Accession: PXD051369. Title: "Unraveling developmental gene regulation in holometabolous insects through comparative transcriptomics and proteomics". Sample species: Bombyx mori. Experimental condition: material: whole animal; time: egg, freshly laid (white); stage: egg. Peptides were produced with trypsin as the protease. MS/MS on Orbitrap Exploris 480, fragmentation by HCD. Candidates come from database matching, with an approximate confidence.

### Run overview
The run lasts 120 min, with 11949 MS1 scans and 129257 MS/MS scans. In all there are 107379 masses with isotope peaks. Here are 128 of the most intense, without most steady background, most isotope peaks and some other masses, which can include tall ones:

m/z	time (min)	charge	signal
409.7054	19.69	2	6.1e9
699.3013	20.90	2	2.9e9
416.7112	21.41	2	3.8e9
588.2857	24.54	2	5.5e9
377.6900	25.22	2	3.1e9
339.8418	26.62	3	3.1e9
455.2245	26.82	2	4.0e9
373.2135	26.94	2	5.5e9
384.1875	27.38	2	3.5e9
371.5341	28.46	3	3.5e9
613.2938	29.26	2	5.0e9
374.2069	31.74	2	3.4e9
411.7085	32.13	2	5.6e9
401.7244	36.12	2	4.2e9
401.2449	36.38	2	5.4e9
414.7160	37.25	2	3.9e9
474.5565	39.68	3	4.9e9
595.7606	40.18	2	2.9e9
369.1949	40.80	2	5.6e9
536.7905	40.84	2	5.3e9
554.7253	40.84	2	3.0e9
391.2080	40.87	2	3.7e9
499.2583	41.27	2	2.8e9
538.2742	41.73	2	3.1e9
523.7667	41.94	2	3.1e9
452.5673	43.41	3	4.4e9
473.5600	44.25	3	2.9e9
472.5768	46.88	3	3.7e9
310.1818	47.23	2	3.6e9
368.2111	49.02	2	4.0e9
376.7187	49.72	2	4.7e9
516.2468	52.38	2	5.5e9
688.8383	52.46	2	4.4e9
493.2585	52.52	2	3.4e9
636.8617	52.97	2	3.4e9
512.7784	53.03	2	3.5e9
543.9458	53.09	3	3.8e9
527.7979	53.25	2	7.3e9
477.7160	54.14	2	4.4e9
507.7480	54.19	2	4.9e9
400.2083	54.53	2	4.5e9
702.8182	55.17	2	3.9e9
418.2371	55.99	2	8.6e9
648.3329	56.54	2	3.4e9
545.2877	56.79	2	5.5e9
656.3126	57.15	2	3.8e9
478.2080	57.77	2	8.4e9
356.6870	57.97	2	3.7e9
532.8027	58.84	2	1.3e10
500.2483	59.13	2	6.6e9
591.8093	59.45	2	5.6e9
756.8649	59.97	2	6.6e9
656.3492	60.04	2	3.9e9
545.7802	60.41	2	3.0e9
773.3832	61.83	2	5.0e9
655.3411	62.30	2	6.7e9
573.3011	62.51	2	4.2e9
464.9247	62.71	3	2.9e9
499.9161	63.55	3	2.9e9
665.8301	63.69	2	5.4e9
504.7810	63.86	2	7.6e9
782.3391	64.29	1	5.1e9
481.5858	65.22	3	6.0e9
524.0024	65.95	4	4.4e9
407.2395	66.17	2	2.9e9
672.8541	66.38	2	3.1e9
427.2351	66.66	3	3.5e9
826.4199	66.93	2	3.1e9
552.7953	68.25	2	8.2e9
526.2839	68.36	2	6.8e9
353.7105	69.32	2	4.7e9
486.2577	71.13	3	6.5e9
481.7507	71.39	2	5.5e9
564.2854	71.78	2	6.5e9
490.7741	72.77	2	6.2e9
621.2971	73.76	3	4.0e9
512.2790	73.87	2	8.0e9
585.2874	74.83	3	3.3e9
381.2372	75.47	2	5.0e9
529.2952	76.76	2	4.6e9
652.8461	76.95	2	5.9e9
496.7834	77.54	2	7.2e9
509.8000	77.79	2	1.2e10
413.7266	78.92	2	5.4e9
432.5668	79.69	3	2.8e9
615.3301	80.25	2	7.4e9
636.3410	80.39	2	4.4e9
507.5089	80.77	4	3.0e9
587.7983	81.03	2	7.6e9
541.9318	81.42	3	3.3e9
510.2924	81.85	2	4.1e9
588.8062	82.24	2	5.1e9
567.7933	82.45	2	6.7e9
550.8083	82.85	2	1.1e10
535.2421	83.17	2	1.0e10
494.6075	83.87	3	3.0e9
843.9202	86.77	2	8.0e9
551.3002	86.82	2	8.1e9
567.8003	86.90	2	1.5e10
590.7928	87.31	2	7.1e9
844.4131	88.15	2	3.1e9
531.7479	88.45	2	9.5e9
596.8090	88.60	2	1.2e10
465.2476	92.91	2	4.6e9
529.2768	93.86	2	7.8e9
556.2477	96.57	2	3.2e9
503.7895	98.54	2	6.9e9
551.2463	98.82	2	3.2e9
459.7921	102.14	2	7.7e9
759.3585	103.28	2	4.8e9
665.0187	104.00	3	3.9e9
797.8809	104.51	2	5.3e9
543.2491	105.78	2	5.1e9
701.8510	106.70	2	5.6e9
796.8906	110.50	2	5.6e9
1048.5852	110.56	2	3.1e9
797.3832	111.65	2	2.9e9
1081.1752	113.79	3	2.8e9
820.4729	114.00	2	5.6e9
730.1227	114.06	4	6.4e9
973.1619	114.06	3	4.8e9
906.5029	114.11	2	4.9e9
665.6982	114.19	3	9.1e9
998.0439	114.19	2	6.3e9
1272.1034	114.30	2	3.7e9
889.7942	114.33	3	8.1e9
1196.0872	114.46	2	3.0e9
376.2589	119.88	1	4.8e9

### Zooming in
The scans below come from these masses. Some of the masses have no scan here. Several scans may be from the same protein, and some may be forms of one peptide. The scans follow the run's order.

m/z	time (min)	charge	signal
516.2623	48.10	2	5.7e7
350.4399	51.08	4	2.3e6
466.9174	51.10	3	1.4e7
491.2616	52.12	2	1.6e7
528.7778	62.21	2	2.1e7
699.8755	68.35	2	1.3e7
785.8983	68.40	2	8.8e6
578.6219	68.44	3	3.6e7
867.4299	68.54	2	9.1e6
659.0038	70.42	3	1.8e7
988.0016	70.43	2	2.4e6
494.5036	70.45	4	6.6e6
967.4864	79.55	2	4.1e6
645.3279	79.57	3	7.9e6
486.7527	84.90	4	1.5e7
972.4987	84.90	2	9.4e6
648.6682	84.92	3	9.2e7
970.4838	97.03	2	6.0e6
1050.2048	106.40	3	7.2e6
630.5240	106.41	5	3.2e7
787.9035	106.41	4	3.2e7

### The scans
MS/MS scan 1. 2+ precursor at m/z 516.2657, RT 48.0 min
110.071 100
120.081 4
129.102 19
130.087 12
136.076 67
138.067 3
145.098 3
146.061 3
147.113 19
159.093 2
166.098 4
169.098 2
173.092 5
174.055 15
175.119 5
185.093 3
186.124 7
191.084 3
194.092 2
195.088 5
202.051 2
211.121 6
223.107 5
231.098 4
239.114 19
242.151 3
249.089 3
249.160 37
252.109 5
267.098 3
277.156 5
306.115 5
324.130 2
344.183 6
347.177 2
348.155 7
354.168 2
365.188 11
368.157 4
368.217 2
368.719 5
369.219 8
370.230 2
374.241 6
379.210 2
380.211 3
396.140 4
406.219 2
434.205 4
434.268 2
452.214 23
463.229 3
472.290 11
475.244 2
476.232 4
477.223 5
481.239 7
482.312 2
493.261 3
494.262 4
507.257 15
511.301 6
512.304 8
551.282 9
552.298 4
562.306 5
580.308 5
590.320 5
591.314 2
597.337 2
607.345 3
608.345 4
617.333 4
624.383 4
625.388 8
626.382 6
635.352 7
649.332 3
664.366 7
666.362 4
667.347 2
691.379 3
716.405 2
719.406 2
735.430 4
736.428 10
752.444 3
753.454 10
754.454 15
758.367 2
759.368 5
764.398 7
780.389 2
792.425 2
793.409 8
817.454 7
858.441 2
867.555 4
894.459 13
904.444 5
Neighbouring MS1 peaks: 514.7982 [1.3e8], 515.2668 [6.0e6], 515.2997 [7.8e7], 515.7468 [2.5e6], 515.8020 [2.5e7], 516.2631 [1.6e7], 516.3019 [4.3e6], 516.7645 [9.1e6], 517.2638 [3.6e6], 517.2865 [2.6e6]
Leading candidate: HTELVSW(+31.99)K, probability 0.90
From: Low molecular mass lipoprotein PBMHPC-23 (P09338)
Fragment matches: [(110.071, "immonium H"), (452.214, "y(3)+"), (147.113, "y(1)+"), (129.102, "y(1)-H2O+"), (239.114, "b(2)+"), (507.257, "p-H2O++"), (894.459, "y(7)+"), (130.087, "y(1)-NH3+"), (551.282, "y(4)+"), (793.409, "y(6)+"), (348.155, "y(2)-NH3+"), (481.239, "b(4)+"), (664.366, "y(5)+"), (344.183, "internal TEL"), (211.121, "a(2)+"), (580.308, "b(5)+"), (368.157, "b(3)+"), (434.205, "y(3)-H2O+"), (649.332, "b(6)-H2O+"), (463.229, "b(4)-H2O+"), (667.347, "b(6)+"), (159.093, "immonium W")]

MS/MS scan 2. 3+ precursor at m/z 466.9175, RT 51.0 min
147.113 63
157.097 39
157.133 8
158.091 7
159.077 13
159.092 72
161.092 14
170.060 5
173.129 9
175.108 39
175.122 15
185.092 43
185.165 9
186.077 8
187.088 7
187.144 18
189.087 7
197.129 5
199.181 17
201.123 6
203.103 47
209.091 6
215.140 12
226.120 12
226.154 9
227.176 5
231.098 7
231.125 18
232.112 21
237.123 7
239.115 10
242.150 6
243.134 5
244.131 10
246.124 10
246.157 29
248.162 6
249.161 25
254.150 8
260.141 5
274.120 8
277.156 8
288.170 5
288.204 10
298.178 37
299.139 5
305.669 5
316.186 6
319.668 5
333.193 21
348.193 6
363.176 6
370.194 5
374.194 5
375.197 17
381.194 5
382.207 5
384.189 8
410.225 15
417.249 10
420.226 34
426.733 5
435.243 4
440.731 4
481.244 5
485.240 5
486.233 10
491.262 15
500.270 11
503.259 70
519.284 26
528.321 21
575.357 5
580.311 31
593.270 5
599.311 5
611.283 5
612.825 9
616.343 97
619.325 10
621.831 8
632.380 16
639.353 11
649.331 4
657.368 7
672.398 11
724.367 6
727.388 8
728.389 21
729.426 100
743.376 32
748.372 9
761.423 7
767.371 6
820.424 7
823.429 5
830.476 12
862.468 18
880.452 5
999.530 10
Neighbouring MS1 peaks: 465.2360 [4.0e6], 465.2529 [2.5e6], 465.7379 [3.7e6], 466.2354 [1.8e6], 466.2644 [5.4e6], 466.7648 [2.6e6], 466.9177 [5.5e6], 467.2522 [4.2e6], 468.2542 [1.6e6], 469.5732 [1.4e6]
Leading candidate: GVDKHTELVSWK, probability 0.99
From: Low molecular mass lipoprotein PBMHPC-23 (P09338)
Fragment matches: [(159.092, "immonium W"), (147.113, "y(1)+"), (157.097, "b(2)+"), (420.226, "y(3)+"), (333.193, "y(2)+"), (862.468, "y(7)+"), (632.380, "y(5)+"), (491.262, "y(8)-H2O++"), (500.270, "y(8)++"), (244.131, "a(3)+"), (999.530, "y(8)+"), (612.825, "y(10)-H2O++"), (384.189, "b(7)++"), (621.831, "y(10)++"), (761.423, "y(6)+"), (767.371, "b(7)+"), (481.244, "internal HTEL"), (319.668, "b(6)++"), (880.452, "b(8)+"), (260.141, "b(5)-H2O++"), (382.207, "b(4)-H2O+"), (440.731, "b(8)++")]

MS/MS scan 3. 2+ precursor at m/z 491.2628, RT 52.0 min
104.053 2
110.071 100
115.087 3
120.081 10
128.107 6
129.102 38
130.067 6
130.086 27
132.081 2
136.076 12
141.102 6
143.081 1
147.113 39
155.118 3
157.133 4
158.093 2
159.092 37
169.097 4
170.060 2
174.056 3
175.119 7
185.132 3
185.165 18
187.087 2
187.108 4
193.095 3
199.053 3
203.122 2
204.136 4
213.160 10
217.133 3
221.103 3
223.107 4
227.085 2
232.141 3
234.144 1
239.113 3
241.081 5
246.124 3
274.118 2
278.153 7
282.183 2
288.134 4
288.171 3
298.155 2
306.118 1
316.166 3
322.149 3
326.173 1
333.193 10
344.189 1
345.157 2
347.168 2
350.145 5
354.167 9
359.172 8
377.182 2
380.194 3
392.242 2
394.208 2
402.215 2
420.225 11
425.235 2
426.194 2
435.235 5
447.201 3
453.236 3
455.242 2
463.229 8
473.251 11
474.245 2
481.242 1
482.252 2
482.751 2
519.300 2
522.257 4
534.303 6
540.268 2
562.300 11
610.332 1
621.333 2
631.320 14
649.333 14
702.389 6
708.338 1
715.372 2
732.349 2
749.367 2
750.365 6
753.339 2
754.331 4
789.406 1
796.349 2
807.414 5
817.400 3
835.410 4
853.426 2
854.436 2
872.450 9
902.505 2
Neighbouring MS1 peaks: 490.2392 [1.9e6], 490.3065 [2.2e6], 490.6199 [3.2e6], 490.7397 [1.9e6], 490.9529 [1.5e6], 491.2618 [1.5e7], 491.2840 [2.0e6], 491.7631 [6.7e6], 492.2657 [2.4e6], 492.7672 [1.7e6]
Leading candidate: no reliable match

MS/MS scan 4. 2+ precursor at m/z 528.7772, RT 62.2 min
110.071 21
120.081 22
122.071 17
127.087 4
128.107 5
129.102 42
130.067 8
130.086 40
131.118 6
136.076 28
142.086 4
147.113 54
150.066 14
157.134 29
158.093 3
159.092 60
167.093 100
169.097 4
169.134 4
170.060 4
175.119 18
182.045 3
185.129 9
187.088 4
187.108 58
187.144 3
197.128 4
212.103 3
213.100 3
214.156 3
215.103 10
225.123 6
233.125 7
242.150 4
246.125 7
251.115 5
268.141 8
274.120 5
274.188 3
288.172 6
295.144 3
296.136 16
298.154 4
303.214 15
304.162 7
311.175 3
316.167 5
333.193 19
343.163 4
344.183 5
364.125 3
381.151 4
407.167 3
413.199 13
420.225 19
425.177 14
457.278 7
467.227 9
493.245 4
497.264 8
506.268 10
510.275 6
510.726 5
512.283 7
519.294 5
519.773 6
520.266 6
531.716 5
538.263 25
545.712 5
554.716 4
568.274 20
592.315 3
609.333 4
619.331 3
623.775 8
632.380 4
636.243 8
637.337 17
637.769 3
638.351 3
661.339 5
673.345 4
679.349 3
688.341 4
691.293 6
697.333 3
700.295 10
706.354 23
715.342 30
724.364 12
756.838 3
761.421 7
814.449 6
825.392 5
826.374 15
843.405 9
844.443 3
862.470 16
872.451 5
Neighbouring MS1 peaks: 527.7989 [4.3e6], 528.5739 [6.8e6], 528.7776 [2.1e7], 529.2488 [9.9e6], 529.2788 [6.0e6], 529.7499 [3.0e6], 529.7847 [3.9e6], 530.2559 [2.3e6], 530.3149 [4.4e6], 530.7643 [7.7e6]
Against scan 2, the neutral mass is about 342.19 Da lighter. Recurring here: scan 2's y(1)+, y(2)+, y(3)+, y(5)+, y(6)+ and y(7)+. Moved by the same mass: scan 2's b(7)+ to 425.177 (b(3)+ here), b(8)+ to 538.263 (b(4)+ here).
Leading candidate: H(+57.02)TELVSWK, probability 0.50; (+57.02)-HTELVSWK, probability 0.40
Positional isomers that this scan does not fully resolve.
From: Low molecular mass lipoprotein PBMHPC-23 (P09338)
Fragment matches (top candidate): [(167.093, "a(1)+"), (159.092, "immonium W"), (187.108, "internal VS"), (147.113, "y(1)+"), (129.102, "y(1)-H2O+"), (130.086, "y(1)-NH3+"), (538.263, "b(4)+"), (706.354, "b(6)-H2O+"), (110.071, "immonium H"), (420.225, "y(3)+"), (333.193, "y(2)+"), (637.337, "b(5)+"), (296.136, "b(2)+"), (862.470, "y(7)+"), (425.177, "b(3)+"), (724.364, "b(6)+"), (268.141, "a(2)+"), (761.421, "y(6)+"), (246.125, "internal SW-CO"), (520.266, "p-NH3++"), (519.773, "p-H2O++"), (344.183, "internal TEL"), (274.120, "internal SW"), (519.294, "y(4)+"), (316.167, "y(2)-NH3+"), (632.380, "y(5)+"), (609.333, "a(5)+"), (169.097, "internal VS-H2O"), (407.167, "b(3)-H2O+")]

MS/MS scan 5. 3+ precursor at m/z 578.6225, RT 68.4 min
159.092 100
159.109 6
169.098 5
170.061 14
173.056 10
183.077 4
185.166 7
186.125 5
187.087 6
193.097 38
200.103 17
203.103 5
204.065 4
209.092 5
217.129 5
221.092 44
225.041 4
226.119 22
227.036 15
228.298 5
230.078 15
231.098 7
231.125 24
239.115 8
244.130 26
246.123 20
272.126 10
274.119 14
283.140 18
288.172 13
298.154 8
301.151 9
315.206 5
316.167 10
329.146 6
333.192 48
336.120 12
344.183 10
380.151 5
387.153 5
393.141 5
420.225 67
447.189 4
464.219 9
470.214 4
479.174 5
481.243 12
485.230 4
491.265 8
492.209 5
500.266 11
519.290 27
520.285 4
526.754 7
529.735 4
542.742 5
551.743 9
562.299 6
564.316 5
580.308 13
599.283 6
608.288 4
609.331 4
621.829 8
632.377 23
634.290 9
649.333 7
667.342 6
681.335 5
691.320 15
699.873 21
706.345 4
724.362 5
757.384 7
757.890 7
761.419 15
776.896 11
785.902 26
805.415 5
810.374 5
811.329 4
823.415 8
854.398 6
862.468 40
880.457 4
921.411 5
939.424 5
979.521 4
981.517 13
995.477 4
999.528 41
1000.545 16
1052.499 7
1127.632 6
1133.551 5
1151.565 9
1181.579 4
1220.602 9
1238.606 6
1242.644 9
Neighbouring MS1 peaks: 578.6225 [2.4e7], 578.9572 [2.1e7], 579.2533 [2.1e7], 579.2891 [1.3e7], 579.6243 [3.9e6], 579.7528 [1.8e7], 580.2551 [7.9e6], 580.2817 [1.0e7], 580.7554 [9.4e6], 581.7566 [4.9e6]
Relative to scan 2, the neutral mass is about 335.11 Da heavier. The peaks in common include scan 2's y(2)+, y(3)+, y(5)+, y(6)+, y(7)+, y(8)+, y(8)++ and y(10)++. Moved by the same mass, divided by the ion's charge: scan 2's b(2)+ to 492.209 (b(5)+ here), b(7)++ to 551.743 (b(10)++ here), b(8)++ to 608.288 (b(11)++ here).
Leading candidate: YGDGVDKHTELVSWK, probability 0.99
From: Low molecular mass lipoprotein PBMHPC-23 (P09338)
Fragment matches: [(159.092, "immonium W"), (420.225, "y(3)+"), (333.192, "y(2)+"), (221.092, "b(2)+"), (999.528, "y(8)+"), (862.468, "y(7)+"), (193.097, "a(2)+"), (519.290, "y(4)+"), (785.902, "y(14)++"), (244.130, "internal DK"), (632.377, "y(5)+"), (699.873, "y(12)++"), (246.123, "internal SW-CO"), (761.419, "y(6)+"), (230.078, "internal GDG"), (274.119, "internal SW"), (981.517, "y(8)-H2O+"), (336.120, "b(3)+"), (481.243, "internal HTEL"), (776.896, "y(14)-H2O++"), (500.266, "y(8)++"), (316.167, "y(2)-NH3+"), (272.126, "internal DGV"), (173.056, "internal GD"), (344.183, "internal TEL"), (1242.644, "y(10)+"), (551.743, "b(10)++"), (621.829, "y(10)++"), (239.115, "internal HT"), (491.265, "y(8)-H2O++"), (231.098, "internal TE"), (757.890, "y(13)++ isotope"), (757.384, "y(13)++"), (329.146, "internal GDGV"), (1127.632, "y(9)+"), (599.283, "b(11)-H2O++"), (203.103, "internal TE-CO"), (387.153, "internal DGVD"), (542.742, "b(10)-H2O++"), (492.209, "b(5)+"), (564.316, "y(9)++"), (393.141, "b(4)+"), (608.288, "b(11)++")]

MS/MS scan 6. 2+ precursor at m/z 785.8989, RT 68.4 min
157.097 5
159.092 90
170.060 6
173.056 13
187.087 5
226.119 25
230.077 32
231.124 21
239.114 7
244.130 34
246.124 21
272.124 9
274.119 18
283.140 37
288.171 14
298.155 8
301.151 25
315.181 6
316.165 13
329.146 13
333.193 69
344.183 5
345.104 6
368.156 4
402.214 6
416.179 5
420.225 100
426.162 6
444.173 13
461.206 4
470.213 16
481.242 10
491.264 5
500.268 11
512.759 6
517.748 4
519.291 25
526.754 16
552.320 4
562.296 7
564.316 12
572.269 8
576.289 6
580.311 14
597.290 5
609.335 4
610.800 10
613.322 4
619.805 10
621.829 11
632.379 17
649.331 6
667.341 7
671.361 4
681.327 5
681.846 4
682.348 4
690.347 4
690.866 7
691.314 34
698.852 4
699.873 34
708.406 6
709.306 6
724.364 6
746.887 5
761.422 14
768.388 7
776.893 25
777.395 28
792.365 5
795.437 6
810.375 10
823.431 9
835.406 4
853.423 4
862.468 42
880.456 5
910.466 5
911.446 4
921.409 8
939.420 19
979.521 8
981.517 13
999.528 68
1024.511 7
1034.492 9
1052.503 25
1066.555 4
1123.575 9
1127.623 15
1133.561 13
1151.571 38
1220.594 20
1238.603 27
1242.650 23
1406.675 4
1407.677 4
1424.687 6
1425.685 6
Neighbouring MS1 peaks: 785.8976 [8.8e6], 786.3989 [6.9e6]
Compared with scan 5, the neutral mass is about 163.06 Da lighter. The peaks in common include scan 5's y(7)+, y(8)+, y(8)++, y(9)+, y(9)++, y(10)+, y(10)++ and y(12)++. Moved by the same mass, divided by the ion's charge: that scan's b(3)+ to 173.056 (b(2)+ here), b(4)+ to 230.077 (b(3)+ here), b(5)+ to 329.146 (b(4)+ here), b(10)++ to 470.213 (b(9)++ here), b(11)++ to 526.754 (b(10)++ here).
Leading candidate: GDGVDKHTELVSWK, probability 0.99
From: Low molecular mass lipoprotein PBMHPC-23 (P09338)
Fragment matches: [(420.225, "y(3)+"), (159.092, "immonium W"), (333.193, "y(2)+"), (999.528, "y(8)+"), (862.468, "y(7)+"), (1151.571, "b(11)+"), (691.314, "b(7)-H2O+"), (244.130, "internal DK"), (699.873, "y(12)++"), (230.077, "b(3)+"), (777.395, "p-H2O++ isotope"), (1238.603, "b(12)+"), (1052.503, "b(10)+"), (519.291, "y(4)+"), (301.151, "a(4)+"), (776.893, "p-H2O++"), (1242.650, "y(10)+"), (246.124, "internal SW-CO"), (1220.594, "b(12)-H2O+"), (939.420, "b(9)+"), (274.119, "internal SW"), (632.379, "y(5)+"), (470.213, "b(9)++"), (526.754, "b(10)++"), (1127.623, "y(9)+"), (761.422, "y(6)+"), (329.146, "b(4)+"), (316.165, "y(2)-NH3+"), (1133.561, "b(11)-H2O+"), (444.173, "b(5)+"), (173.056, "b(2)+"), (981.517, "y(8)-H2O+"), (564.316, "y(9)++"), (621.829, "y(10)++"), (500.268, "y(8)++"), (810.375, "b(8)+"), (481.242, "internal HTEL"), (610.800, "b(12)-H2O++"), (619.805, "b(12)++"), (272.124, "internal DGV"), (1034.492, "b(10)-H2O+"), (1123.575, "a(11)+"), (572.269, "b(6)+"), (921.409, "b(9)-H2O+"), (690.866, "y(12)-H2O++"), (1024.511, "a(10)+"), (239.114, "internal HT"), (1425.685, "b(13)+ isotope"), (1424.687, "b(13)+"), (576.289, "b(11)++"), (426.162, "b(5)-H2O+"), (402.214, "y(3)-H2O+"), (315.181, "y(2)-H2O+"), (344.183, "internal TEL"), (157.097, "internal GV"), (416.179, "a(5)+"), (491.264, "y(8)-H2O++"), (792.365, "b(8)-H2O+"), (461.206, "b(9)-H2O++"), (368.156, "internal HTE"), (671.361, "y(11)++"), (1407.677, "b(13)-H2O+ isotope"), (1406.675, "b(13)-H2O+"), (517.748, "b(10)-H2O++")]

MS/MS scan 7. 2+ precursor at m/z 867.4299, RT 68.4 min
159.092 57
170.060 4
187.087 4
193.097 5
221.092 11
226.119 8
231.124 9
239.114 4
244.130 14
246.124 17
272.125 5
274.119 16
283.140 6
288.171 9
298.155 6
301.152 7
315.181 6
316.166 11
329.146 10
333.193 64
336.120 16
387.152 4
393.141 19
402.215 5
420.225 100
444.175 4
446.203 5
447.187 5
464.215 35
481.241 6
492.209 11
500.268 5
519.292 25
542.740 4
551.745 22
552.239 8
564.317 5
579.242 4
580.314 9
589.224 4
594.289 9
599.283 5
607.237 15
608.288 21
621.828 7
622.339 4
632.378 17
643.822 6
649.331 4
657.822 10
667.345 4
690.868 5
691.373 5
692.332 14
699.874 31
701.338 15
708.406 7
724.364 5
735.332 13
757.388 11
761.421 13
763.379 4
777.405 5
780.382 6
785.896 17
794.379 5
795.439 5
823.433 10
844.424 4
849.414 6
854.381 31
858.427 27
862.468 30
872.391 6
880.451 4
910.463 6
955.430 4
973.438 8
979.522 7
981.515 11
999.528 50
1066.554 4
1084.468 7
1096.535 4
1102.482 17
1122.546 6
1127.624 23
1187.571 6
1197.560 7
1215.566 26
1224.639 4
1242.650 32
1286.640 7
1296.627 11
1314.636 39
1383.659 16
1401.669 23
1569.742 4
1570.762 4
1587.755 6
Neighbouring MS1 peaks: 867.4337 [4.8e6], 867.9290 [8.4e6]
The same neutral mass as scan 5, at another charge and at about the same time. The peaks in common include that scan's y(8)++, y(9)+, y(9)++, y(10)+, y(10)++, y(12)++, y(13)++ and y(14)++.
Leading candidate: YGDGVDKHTELVSWK, probability 0.99
From: Low molecular mass lipoprotein PBMHPC-23 (P09338)
Fragment matches: [(420.225, "y(3)+"), (333.193, "y(2)+"), (159.092, "immonium W"), (999.528, "y(8)+"), (1314.636, "b(12)+"), (464.215, "a(5)+"), (1242.650, "y(10)+"), (854.381, "b(8)-H2O+"), (699.874, "y(12)++"), (862.468, "y(7)+"), (858.427, "p-H2O++"), (1215.566, "b(11)+"), (519.292, "y(4)+"), (1127.624, "y(9)+"), (1401.669, "b(13)+"), (551.745, "b(10)++"), (608.288, "b(11)++"), (393.141, "b(4)+"), (246.124, "internal SW-CO"), (785.896, "y(14)++"), (632.378, "y(5)+"), (1102.482, "b(10)+"), (336.120, "b(3)+"), (1383.659, "b(13)-H2O+"), (274.119, "internal SW"), (701.338, "b(13)++"), (607.237, "b(6)+"), (692.332, "b(13)-H2O++"), (244.130, "internal DK"), (761.421, "y(6)+"), (735.332, "b(7)+"), (221.092, "b(2)+"), (757.388, "y(13)++"), (1296.627, "b(12)-H2O+"), (492.209, "b(5)+"), (316.166, "y(2)-NH3+"), (981.515, "y(8)-H2O+"), (329.146, "internal GDGV"), (657.822, "b(12)++"), (973.438, "b(9)+"), (1286.640, "a(12)+"), (621.828, "y(10)++"), (1197.560, "b(11)-H2O+"), (1084.468, "b(10)-H2O+"), (872.391, "b(8)+"), (1187.571, "a(11)+"), (315.181, "y(2)-H2O+"), (481.241, "internal HTEL"), (1587.755, "b(14)+"), (564.317, "y(9)++"), (272.125, "internal DGV"), (691.373, "y(12)-H2O++ isotope"), (402.215, "y(3)-H2O+"), (193.097, "a(2)+"), (500.268, "y(8)++"), (690.868, "y(12)-H2O++"), (599.283, "b(11)-H2O++"), (794.379, "b(14)++"), (387.152, "internal DGVD"), (542.740, "b(10)-H2O++"), (1224.639, "y(10)-H2O+"), (579.242, "a(6)+"), (589.224, "b(6)-H2O+"), (239.114, "internal HT"), (955.430, "b(9)-H2O+"), (1569.742, "b(14)-H2O+")]

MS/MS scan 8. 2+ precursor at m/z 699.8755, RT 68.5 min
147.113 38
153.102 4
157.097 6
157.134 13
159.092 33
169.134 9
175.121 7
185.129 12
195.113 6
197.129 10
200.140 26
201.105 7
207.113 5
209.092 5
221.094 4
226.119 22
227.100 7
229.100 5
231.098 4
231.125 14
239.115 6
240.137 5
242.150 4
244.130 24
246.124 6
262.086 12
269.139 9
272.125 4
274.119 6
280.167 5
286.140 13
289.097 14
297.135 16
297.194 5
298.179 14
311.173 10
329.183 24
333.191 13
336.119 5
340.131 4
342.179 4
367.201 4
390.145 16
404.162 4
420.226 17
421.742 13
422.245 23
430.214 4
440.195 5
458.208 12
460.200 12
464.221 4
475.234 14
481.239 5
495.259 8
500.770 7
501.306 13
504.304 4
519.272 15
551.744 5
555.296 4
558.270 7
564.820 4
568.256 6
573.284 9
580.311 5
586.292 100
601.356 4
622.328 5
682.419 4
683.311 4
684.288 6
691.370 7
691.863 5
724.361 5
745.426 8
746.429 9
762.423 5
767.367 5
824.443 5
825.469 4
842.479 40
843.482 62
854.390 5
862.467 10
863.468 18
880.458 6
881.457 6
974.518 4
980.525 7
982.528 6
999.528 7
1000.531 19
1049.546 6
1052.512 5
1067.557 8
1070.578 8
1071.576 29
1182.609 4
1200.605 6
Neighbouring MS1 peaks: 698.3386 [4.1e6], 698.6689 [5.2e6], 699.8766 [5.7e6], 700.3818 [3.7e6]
The same neutral mass as scan 2, at another charge, but 17 min later. Recurring here: scan 2's b(2)+, b(7)+, b(8)+, y(1)+, y(2)+, y(3)+, y(7)+ and y(8)+.
Leading candidate: GVDKHTELVSWK, probability 0.90
From: Low molecular mass lipoprotein PBMHPC-23 (P09338)
Fragment matches: [(147.113, "y(1)+"), (159.092, "immonium W"), (244.130, "a(3)+"), (420.226, "y(3)+"), (519.272, "b(5)-H2O+"), (333.191, "y(2)+"), (862.467, "y(7)+"), (999.528, "y(8)+"), (157.097, "b(2)+"), (881.457, "b(8)+ isotope"), (880.458, "b(8)+"), (767.367, "b(7)+"), (272.125, "b(3)+")]

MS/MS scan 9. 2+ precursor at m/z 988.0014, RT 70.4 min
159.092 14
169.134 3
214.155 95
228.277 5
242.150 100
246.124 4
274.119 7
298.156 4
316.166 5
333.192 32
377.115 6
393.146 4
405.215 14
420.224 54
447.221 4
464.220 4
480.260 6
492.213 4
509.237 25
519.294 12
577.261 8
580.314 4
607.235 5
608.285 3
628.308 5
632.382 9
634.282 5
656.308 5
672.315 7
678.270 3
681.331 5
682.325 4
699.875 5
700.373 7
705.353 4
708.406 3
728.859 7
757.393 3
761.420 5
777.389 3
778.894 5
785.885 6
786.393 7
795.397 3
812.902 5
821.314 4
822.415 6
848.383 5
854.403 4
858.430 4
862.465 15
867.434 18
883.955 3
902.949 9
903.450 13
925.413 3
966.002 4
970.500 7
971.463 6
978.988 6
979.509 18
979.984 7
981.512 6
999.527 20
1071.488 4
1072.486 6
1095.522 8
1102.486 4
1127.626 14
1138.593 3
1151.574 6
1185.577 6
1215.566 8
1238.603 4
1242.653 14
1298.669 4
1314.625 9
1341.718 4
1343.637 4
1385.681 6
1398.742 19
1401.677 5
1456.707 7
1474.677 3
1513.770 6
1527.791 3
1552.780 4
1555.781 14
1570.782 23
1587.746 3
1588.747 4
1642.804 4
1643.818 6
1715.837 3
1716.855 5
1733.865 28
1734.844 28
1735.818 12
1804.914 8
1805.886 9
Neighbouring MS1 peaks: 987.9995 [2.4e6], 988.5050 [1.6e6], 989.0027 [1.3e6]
Relative to scan 5, this peptide measures about 241.14 Da heavier. The peaks in common include scan 5's y(5)+, y(6)+, y(7)+, y(8)+, y(9)+, y(10)+, y(12)++ and y(13)++. Shifted by that mass, divided by the ion's charge: scan 5's b(3)+ to 577.261 (b(5)+ here), b(4)+ to 634.282 (b(6)+ here), b(10)++ to 672.315 (b(12)++ here), b(11)++ to 728.859 (b(13)++ here).
Leading candidate: (+57.02)-IAYGDGVDKHTELVSWK, probability 0.85; anything else, probability 0.15
From: Low molecular mass lipoprotein PBMHPC-23 (P09338)
Fragment matches: [(242.150, "b(2)+"), (214.155, "a(2)+"), (420.224, "y(3)+"), (333.192, "y(2)+"), (1733.865, "y(15)+"), (1570.782, "y(14)+"), (999.527, "y(8)+"), (1398.742, "y(12)+"), (867.434, "y(15)++"), (862.465, "y(7)+"), (1555.781, "b(14)+"), (1127.626, "y(9)+"), (1242.653, "y(10)+"), (159.092, "immonium W"), (405.215, "b(3)+"), (903.450, "y(16)++ isotope"), (519.294, "y(4)+"), (632.382, "y(5)+"), (902.949, "y(16)++"), (1804.914, "y(16)+"), (577.261, "b(5)+"), (1095.522, "b(10)-H2O+"), (672.315, "b(12)++"), (274.119, "internal SW"), (1456.707, "b(13)+"), (728.859, "b(13)++"), (700.373, "y(12)++ isotope"), (1513.770, "y(13)+"), (480.260, "internal VDKH"), (978.988, "p-H2O++"), (1643.818, "b(15)+ isotope"), (981.512, "y(8)-H2O+"), (848.383, "b(8)+"), (761.420, "y(6)+"), (634.282, "b(6)+"), (316.166, "y(2)-NH3+"), (812.902, "b(15)-H2O++"), (699.875, "y(12)++"), (246.124, "internal SW-CO"), (1343.637, "b(12)+"), (1642.804, "b(15)+"), (858.430, "y(15)-H2O++"), (1341.718, "y(11)+"), (1552.780, "y(14)-H2O+"), (1715.837, "y(15)-H2O+"), (757.393, "y(13)++"), (777.389, "y(14)-NH3++"), (1527.791, "a(14)+")]

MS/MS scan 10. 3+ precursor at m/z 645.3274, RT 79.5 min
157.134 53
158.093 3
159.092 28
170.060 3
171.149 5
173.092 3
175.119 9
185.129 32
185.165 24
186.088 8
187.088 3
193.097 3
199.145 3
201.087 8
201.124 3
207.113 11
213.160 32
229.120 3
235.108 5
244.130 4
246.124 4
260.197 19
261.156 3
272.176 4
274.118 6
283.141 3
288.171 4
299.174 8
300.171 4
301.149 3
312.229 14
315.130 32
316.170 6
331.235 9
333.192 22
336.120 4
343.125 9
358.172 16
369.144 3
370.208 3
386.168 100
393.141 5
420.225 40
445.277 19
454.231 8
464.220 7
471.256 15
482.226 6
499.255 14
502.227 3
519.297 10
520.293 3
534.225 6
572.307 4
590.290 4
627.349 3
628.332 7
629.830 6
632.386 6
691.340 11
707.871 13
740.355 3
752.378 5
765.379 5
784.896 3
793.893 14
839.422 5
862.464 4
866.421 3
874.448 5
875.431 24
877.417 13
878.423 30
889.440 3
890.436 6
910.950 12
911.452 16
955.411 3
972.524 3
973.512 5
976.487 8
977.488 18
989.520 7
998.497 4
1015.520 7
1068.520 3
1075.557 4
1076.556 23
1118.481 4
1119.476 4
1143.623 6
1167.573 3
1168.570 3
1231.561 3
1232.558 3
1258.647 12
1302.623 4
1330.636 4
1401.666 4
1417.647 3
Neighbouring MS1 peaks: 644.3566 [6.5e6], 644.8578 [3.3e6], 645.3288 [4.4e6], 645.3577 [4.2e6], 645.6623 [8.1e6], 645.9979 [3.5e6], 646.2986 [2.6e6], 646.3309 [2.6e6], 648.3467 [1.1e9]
Against scan 9, the neutral mass is about 41.03 Da lighter. Shared peaks include that scan's y(2)+, y(3)+, y(4)+, y(5)+ and y(7)+.
Leading candidate: IAYGDGVDKH(+15.99)TELVSWK, probability 0.90
From: Low molecular mass lipoprotein PBMHPC-23 (P09338)
Fragment matches: [(157.134, "a(2)+"), (420.225, "y(3)+"), (185.129, "b(2)+"), (159.092, "immonium W"), (875.431, "y(15)++"), (333.192, "y(2)+"), (911.452, "y(16)++ isotope"), (793.893, "y(14)++"), (499.255, "y(8)-H2O++"), (707.871, "y(12)++"), (910.950, "y(16)++"), (1258.647, "y(10)+"), (519.297, "y(4)+"), (1015.520, "y(8)+"), (316.170, "y(2)-NH3+"), (1143.623, "y(9)+"), (629.830, "y(10)++"), (632.386, "y(5)+"), (393.141, "internal YGDG"), (765.379, "y(13)++"), (336.120, "internal YGD"), (572.307, "y(9)++"), (998.497, "y(8)-NH3+"), (862.464, "y(7)+"), (866.421, "y(15)-H2O++"), (784.896, "y(14)-H2O++"), (502.227, "b(5)-H2O+")]

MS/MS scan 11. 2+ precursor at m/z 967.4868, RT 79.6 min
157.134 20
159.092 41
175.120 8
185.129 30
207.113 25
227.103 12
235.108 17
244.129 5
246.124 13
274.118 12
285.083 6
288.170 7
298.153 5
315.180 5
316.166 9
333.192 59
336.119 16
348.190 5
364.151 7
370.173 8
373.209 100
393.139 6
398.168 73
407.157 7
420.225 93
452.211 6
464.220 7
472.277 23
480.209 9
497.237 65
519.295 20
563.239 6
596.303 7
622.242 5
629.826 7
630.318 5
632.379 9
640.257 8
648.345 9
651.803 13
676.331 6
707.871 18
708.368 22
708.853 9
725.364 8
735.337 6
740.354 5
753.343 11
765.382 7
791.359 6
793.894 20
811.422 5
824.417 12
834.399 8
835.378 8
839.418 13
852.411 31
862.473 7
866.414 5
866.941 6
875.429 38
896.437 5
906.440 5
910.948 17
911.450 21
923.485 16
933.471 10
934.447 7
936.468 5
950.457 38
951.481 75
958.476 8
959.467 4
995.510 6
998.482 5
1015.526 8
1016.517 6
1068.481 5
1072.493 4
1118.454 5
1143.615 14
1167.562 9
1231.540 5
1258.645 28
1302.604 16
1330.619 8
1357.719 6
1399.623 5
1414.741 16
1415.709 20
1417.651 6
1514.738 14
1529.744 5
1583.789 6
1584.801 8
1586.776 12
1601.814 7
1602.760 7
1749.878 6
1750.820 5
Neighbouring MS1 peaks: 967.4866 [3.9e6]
Same neutral mass as scan 10, in a different charge state and at about the same time. Recurring here: scan 10's y(9)+, y(10)+, y(10)++, y(12)++, y(13)++, y(14)++, y(15)++ and y(16)++.
Leading candidate: IAYGDGVDKH(+15.99)TELVSWK, probability 0.90
From: Low molecular mass lipoprotein PBMHPC-23 (P09338)
Fragment matches: [(420.225, "y(3)+"), (497.237, "internal H(+15.99)TEL"), (333.192, "y(2)+"), (159.092, "immonium W"), (875.429, "y(15)++"), (185.129, "b(2)+"), (1258.645, "y(10)+"), (708.368, "y(12)++ isotope"), (911.450, "y(16)++ isotope"), (793.894, "y(14)++"), (157.134, "a(2)+"), (519.295, "y(4)+"), (707.871, "y(12)++"), (910.948, "y(16)++"), (1302.604, "b(12)+"), (1414.741, "y(12)+"), (336.119, "internal YGD"), (1143.615, "y(9)+"), (1514.738, "b(14)+"), (651.803, "b(12)++"), (1586.776, "y(14)+"), (632.379, "y(5)+"), (316.166, "y(2)-NH3+"), (1015.526, "y(8)+"), (958.476, "p-H2O++"), (1584.801, "b(15)-H2O+ isotope"), (862.473, "y(7)+"), (629.826, "y(10)++"), (765.382, "y(13)++"), (407.157, "internal AYGD"), (1357.719, "y(11)+"), (1583.789, "b(15)-H2O+"), (791.359, "b(8)+"), (676.331, "b(7)+"), (393.139, "internal YGDG"), (998.482, "y(8)-NH3+"), (348.190, "b(3)+"), (1529.744, "y(13)+"), (866.414, "y(15)-H2O++"), (315.180, "y(2)-H2O+"), (1072.493, "b(10)+")]

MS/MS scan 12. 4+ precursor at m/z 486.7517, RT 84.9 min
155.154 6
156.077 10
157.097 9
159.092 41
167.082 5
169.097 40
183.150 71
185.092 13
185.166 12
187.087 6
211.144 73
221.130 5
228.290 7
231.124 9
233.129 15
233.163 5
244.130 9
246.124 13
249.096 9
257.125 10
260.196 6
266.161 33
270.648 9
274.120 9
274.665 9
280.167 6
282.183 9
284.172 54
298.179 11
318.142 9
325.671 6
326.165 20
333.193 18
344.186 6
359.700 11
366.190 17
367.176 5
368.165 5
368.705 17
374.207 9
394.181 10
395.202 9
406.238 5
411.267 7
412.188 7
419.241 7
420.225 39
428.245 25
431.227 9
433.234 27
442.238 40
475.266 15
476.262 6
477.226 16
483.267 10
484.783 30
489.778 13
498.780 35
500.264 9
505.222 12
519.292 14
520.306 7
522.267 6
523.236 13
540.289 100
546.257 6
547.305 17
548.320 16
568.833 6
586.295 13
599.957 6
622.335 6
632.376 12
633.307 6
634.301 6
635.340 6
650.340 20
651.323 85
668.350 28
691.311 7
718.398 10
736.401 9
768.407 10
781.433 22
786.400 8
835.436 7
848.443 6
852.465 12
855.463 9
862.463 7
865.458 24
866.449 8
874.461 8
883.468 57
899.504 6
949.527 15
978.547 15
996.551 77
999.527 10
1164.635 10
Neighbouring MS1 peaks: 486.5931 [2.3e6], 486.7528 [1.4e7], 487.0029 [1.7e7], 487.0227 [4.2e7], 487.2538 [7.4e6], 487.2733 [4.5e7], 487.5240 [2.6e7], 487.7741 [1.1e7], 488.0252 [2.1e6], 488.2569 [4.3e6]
Compared with scan 9, the neutral mass is about 31.01 Da lighter. Recurring here: scan 9's y(2)+, y(3)+, y(4)+, y(5)+, y(7)+ and y(8)+. Moved by the same mass: that scan's b(2)+ to 211.144, b(3)+ to 374.207, b(5)+ to 546.257.
Leading candidate: (+26.02)-IAYGDGVDKHTELVSWK, probability 0.85; anything else, probability 0.15
From: Low molecular mass lipoprotein PBMHPC-23 (P09338)
Fragment matches: [(211.144, "b(2)+"), (183.150, "a(2)+"), (159.092, "immonium W"), (420.225, "y(3)+"), (333.193, "y(2)+"), (519.292, "y(4)+"), (632.376, "y(5)+"), (999.527, "y(8)+"), (374.207, "b(3)+"), (500.264, "y(8)++"), (431.227, "b(4)+"), (395.202, "b(11)+++"), (862.463, "y(7)+"), (599.957, "b(16)+++"), (546.257, "b(5)+")]

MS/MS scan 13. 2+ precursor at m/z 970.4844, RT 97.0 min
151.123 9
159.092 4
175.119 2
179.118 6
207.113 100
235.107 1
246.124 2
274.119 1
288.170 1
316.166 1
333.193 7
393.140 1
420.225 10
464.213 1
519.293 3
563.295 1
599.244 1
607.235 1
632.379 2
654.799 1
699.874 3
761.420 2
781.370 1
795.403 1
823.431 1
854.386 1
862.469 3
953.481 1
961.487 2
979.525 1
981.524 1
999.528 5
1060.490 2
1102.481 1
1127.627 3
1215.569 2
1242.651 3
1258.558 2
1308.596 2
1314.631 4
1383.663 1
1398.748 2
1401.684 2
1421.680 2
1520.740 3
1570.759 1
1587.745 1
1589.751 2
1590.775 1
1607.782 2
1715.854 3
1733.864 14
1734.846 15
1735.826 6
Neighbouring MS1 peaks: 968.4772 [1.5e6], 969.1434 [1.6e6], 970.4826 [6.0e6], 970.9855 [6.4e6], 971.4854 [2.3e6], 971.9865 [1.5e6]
Leading candidate: unidentified

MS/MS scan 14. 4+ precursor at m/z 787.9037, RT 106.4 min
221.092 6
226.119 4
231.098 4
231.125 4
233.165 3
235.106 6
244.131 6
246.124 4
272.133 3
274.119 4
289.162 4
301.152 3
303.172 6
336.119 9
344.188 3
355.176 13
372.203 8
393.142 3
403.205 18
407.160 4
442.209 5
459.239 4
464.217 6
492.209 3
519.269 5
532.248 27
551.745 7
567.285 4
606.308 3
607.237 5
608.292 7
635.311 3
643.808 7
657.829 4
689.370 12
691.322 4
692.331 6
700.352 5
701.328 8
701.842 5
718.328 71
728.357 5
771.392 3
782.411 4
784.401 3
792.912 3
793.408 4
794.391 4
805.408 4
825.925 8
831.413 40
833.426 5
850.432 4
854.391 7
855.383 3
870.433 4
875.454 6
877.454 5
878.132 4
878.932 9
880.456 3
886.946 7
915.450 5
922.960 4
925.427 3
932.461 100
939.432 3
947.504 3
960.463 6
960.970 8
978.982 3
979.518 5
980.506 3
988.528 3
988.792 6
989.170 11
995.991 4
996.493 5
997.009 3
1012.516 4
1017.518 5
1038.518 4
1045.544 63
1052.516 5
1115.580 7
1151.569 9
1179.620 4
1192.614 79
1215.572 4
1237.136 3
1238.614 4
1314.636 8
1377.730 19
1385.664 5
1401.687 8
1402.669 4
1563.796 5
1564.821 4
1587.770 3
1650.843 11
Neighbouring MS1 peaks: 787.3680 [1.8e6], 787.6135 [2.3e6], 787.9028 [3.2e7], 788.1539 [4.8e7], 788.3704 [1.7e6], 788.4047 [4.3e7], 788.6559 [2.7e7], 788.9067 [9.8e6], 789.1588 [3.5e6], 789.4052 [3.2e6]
Leading candidate: IAYGDGVDKHTELVSWK(+57.02)FITLWENNR, probability 0.90
From: Low molecular mass lipoprotein PBMHPC-23 (P09338)
Fragment matches: [(932.461, "y(7)+"), (1192.614, "y(9)+"), (718.328, "y(5)+"), (1045.544, "y(8)+"), (831.413, "y(6)+"), (532.248, "y(4)+"), (1377.730, "y(10)+"), (403.205, "y(3)+"), (689.370, "y(10)++"), (1650.843, "y(12)+"), (336.119, "internal YGD"), (372.203, "internal WK(+57.02)"), (825.925, "y(12)++"), (643.808, "b(12)++"), (1115.580, "y(17)++"), (221.092, "internal YG"), (235.106, "internal AY"), (244.131, "internal DK"), (875.454, "y(13)++"), (1563.796, "y(11)+"), (1052.516, "b(18)++"), (700.352, "b(13)++"), (519.269, "internal WK(+57.02)F"), (407.160, "internal AYGD"), (1012.516, "y(25)+++"), (459.239, "internal SWK(+57.02)"), (289.162, "y(2)+"), (231.098, "internal TE"), (246.124, "internal SW-CO"), (793.408, "b(15)++"), (1179.620, "y(18)++"), (782.411, "y(11)++"), (274.119, "internal SW"), (784.401, "b(15)-H2O++"), (606.308, "internal SWK(+57.02)F"), (272.133, "y(2)-NH3+"), (393.142, "internal YGDG"), (1237.136, "y(19)++")]

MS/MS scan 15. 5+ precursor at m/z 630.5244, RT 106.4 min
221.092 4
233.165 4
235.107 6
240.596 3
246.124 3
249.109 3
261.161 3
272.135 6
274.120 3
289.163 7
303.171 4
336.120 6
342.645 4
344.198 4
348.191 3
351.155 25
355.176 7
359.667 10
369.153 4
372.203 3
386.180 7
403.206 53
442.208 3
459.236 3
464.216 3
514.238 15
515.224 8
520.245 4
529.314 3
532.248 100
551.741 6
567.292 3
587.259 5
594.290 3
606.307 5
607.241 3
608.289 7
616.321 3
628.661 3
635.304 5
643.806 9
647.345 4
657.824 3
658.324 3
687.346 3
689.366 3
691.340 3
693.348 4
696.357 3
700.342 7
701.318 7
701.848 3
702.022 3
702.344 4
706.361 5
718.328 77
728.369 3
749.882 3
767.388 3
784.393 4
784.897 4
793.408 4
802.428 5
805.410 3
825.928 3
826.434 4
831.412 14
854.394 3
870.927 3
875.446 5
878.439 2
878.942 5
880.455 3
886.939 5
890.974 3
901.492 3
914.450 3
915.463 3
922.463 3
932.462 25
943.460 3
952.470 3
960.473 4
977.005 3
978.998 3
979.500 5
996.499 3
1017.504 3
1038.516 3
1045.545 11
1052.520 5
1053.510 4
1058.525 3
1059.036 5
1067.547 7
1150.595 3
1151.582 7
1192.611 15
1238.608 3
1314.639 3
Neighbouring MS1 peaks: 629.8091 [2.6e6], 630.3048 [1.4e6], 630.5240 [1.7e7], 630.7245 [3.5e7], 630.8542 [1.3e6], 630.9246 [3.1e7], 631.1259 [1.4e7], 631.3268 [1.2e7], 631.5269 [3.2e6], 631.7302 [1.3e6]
The same neutral mass as scan 14, at another charge and at about the same time. Shared peaks include that scan's y(4)+, y(5)+, y(6)+, y(7)+, y(8)+, y(9)+, y(10)++ and y(12)++.
Leading candidate: IAYGDGVDKHTELVSWK(+57.02)FITLWENNR, probability 0.90
From: Low molecular mass lipoprotein PBMHPC-23 (P09338)
Fragment matches: [(532.248, "y(4)+"), (718.328, "y(5)+"), (403.206, "y(3)+"), (351.155, "y(5)-NH3++"), (932.462, "y(7)+"), (1192.611, "y(9)+"), (514.238, "y(4)-H2O+"), (831.412, "y(6)+"), (1045.545, "y(8)+"), (359.667, "y(5)++"), (643.806, "b(12)++"), (515.224, "y(4)-NH3+"), (289.163, "y(2)+"), (386.180, "y(3)-NH3+"), (700.342, "b(13)++"), (235.107, "internal AY"), (272.135, "y(2)-NH3+"), (336.120, "internal YGD"), (1052.520, "b(18)++"), (979.500, "b(17)++ isotope"), (606.307, "internal SWK(+57.02)F"), (221.092, "internal YG"), (826.434, "y(12)++ isotope"), (793.408, "b(15)++"), (784.897, "b(15)-H2O++ isotope"), (784.393, "b(15)-H2O++"), (233.165, "internal FI-CO"), (520.245, "b(5)+"), (691.340, "b(13)-H2O++"), (372.203, "internal WK(+57.02)"), (825.928, "y(12)++"), (915.463, "y(22)+++"), (749.882, "b(14)++"), (1150.595, "b(20)-H2O++"), (261.161, "internal FI"), (348.191, "b(3)+"), (978.998, "b(17)++"), (658.324, "b(7)-H2O+"), (914.450, "y(7)-H2O+"), (1038.516, "b(10)-H2O+"), (246.124, "internal SW-CO"), (274.120, "internal SW"), (689.366, "y(10)++"), (459.236, "internal SWK(+57.02)"), (702.022, "b(18)+++")]

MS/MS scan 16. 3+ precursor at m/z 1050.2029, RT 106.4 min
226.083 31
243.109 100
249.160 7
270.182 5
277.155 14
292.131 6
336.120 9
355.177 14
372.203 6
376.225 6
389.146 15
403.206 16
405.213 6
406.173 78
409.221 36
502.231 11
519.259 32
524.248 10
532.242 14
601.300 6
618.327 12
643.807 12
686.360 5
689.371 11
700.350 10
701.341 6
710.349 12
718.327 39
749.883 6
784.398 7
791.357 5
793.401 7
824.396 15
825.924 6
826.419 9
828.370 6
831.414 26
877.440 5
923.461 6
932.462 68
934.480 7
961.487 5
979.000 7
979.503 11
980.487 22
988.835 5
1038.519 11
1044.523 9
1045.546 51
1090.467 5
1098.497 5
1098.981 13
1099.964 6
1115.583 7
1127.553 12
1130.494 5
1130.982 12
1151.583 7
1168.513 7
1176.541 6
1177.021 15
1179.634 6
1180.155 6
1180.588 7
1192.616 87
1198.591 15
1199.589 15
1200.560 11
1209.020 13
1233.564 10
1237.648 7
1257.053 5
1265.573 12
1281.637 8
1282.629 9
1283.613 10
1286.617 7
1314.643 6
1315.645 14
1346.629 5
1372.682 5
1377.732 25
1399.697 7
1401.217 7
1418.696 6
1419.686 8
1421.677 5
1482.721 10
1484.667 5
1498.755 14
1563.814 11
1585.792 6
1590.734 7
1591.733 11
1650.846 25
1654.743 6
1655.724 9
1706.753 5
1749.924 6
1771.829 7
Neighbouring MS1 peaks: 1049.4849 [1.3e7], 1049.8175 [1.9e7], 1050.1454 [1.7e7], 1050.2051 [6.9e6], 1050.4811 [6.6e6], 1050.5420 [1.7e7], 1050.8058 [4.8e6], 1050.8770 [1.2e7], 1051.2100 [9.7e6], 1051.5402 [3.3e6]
The same neutral mass as scan 14, in a different charge state and at about the same time. Recurring here: that scan's y(9)+, y(10)+, y(10)++, y(11)+, y(12)+, y(12)++, y(17)++ and y(18)++.
Leading candidate: IAYGDGVDKHTELVSWK(+57.02)FITLWENNR, probability 0.90
From: Low molecular mass lipoprotein PBMHPC-23 (P09338)
Fragment matches: [(1192.616, "y(9)+"), (932.462, "y(7)+"), (1045.546, "y(8)+"), (718.327, "y(5)+"), (831.414, "y(6)+"), (1377.732, "y(10)+"), (1650.846, "y(12)+"), (403.206, "y(3)+"), (532.242, "y(4)+"), (1498.755, "b(14)+"), (643.807, "b(12)++"), (689.371, "y(10)++"), (979.503, "b(17)++ isotope"), (502.231, "b(5)-H2O+"), (1563.814, "y(11)+"), (1038.519, "b(10)-H2O+"), (1482.721, "y(24)++"), (700.350, "b(13)++"), (826.419, "y(12)++ isotope"), (336.120, "internal YGD"), (1044.523, "p-NH3+++"), (934.480, "y(23)+++"), (1401.217, "y(23)++"), (979.000, "b(17)++"), (1115.583, "y(17)++"), (784.398, "b(15)-H2O++"), (1286.617, "b(12)+"), (793.401, "b(15)++"), (1399.697, "b(13)+"), (825.924, "y(12)++"), (1585.792, "b(15)+"), (1749.924, "y(13)+"), (292.131, "internal AYG"), (372.203, "internal WK(+57.02)"), (749.883, "b(14)++"), (405.213, "b(4)+"), (1179.634, "y(18)++"), (791.357, "b(8)+"), (1372.682, "y(22)++"), (988.835, "y(24)+++"), (877.440, "b(16)-H2O++")]

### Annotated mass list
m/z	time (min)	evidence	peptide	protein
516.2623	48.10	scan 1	HTELVSW(+31.99)K	Low molecular mass lipoprotein PBMHPC-23 (P09338)
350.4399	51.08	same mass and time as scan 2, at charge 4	GVDKHTELVSWK	Low molecular mass lipoprotein PBMHPC-23 (P09338)
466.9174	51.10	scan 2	GVDKHTELVSWK	Low molecular mass lipoprotein PBMHPC-23 (P09338)
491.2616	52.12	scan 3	unknown	-
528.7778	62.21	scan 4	H(+57.02)TELVSWK (site uncertain)	Low molecular mass lipoprotein PBMHPC-23 (P09338)
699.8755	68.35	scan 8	GVDKHTELVSWK	Low molecular mass lipoprotein PBMHPC-23 (P09338)
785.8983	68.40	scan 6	GDGVDKHTELVSWK	Low molecular mass lipoprotein PBMHPC-23 (P09338)
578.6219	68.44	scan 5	YGDGVDKHTELVSWK	Low molecular mass lipoprotein PBMHPC-23 (P09338)
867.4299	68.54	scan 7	YGDGVDKHTELVSWK	Low molecular mass lipoprotein PBMHPC-23 (P09338)
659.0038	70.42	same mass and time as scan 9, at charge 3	(+57.02)-IAYGDGVDKHTELVSWK	Low molecular mass lipoprotein PBMHPC-23 (P09338)
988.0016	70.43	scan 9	(+57.02)-IAYGDGVDKHTELVSWK	Low molecular mass lipoprotein PBMHPC-23 (P09338)
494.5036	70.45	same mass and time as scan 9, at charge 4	(+57.02)-IAYGDGVDKHTELVSWK	Low molecular mass lipoprotein PBMHPC-23 (P09338)
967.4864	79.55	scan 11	IAYGDGVDKH(+15.99)TELVSWK	Low molecular mass lipoprotein PBMHPC-23 (P09338)
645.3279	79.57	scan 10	IAYGDGVDKH(+15.99)TELVSWK	Low molecular mass lipoprotein PBMHPC-23 (P09338)
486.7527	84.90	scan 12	(+26.02)-IAYGDGVDKHTELVSWK	Low molecular mass lipoprotein PBMHPC-23 (P09338)
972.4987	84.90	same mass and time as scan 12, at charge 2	(+26.02)-IAYGDGVDKHTELVSWK	Low molecular mass lipoprotein PBMHPC-23 (P09338)
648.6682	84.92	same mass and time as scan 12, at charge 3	(+26.02)-IAYGDGVDKHTELVSWK	Low molecular mass lipoprotein PBMHPC-23 (P09338)
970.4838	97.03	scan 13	unknown	-
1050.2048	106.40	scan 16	IAYGDGVDKHTELVSWK(+57.02)FITLWENNR	Low molecular mass lipoprotein PBMHPC-23 (P09338)
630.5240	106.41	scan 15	IAYGDGVDKHTELVSWK(+57.02)FITLWENNR	Low molecular mass lipoprotein PBMHPC-23 (P09338)
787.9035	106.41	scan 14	IAYGDGVDKHTELVSWK(+57.02)FITLWENNR	Low molecular mass lipoprotein PBMHPC-23 (P09338)

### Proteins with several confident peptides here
- Scans 1, 2, 4, 5, 6, 7, 8, 9, 10, 11, 12, 14, 15 and 16: 6 peptides of Low molecular mass lipoprotein PBMHPC-23 (P09338). These scans cover residues 137-162 of its 264 residues.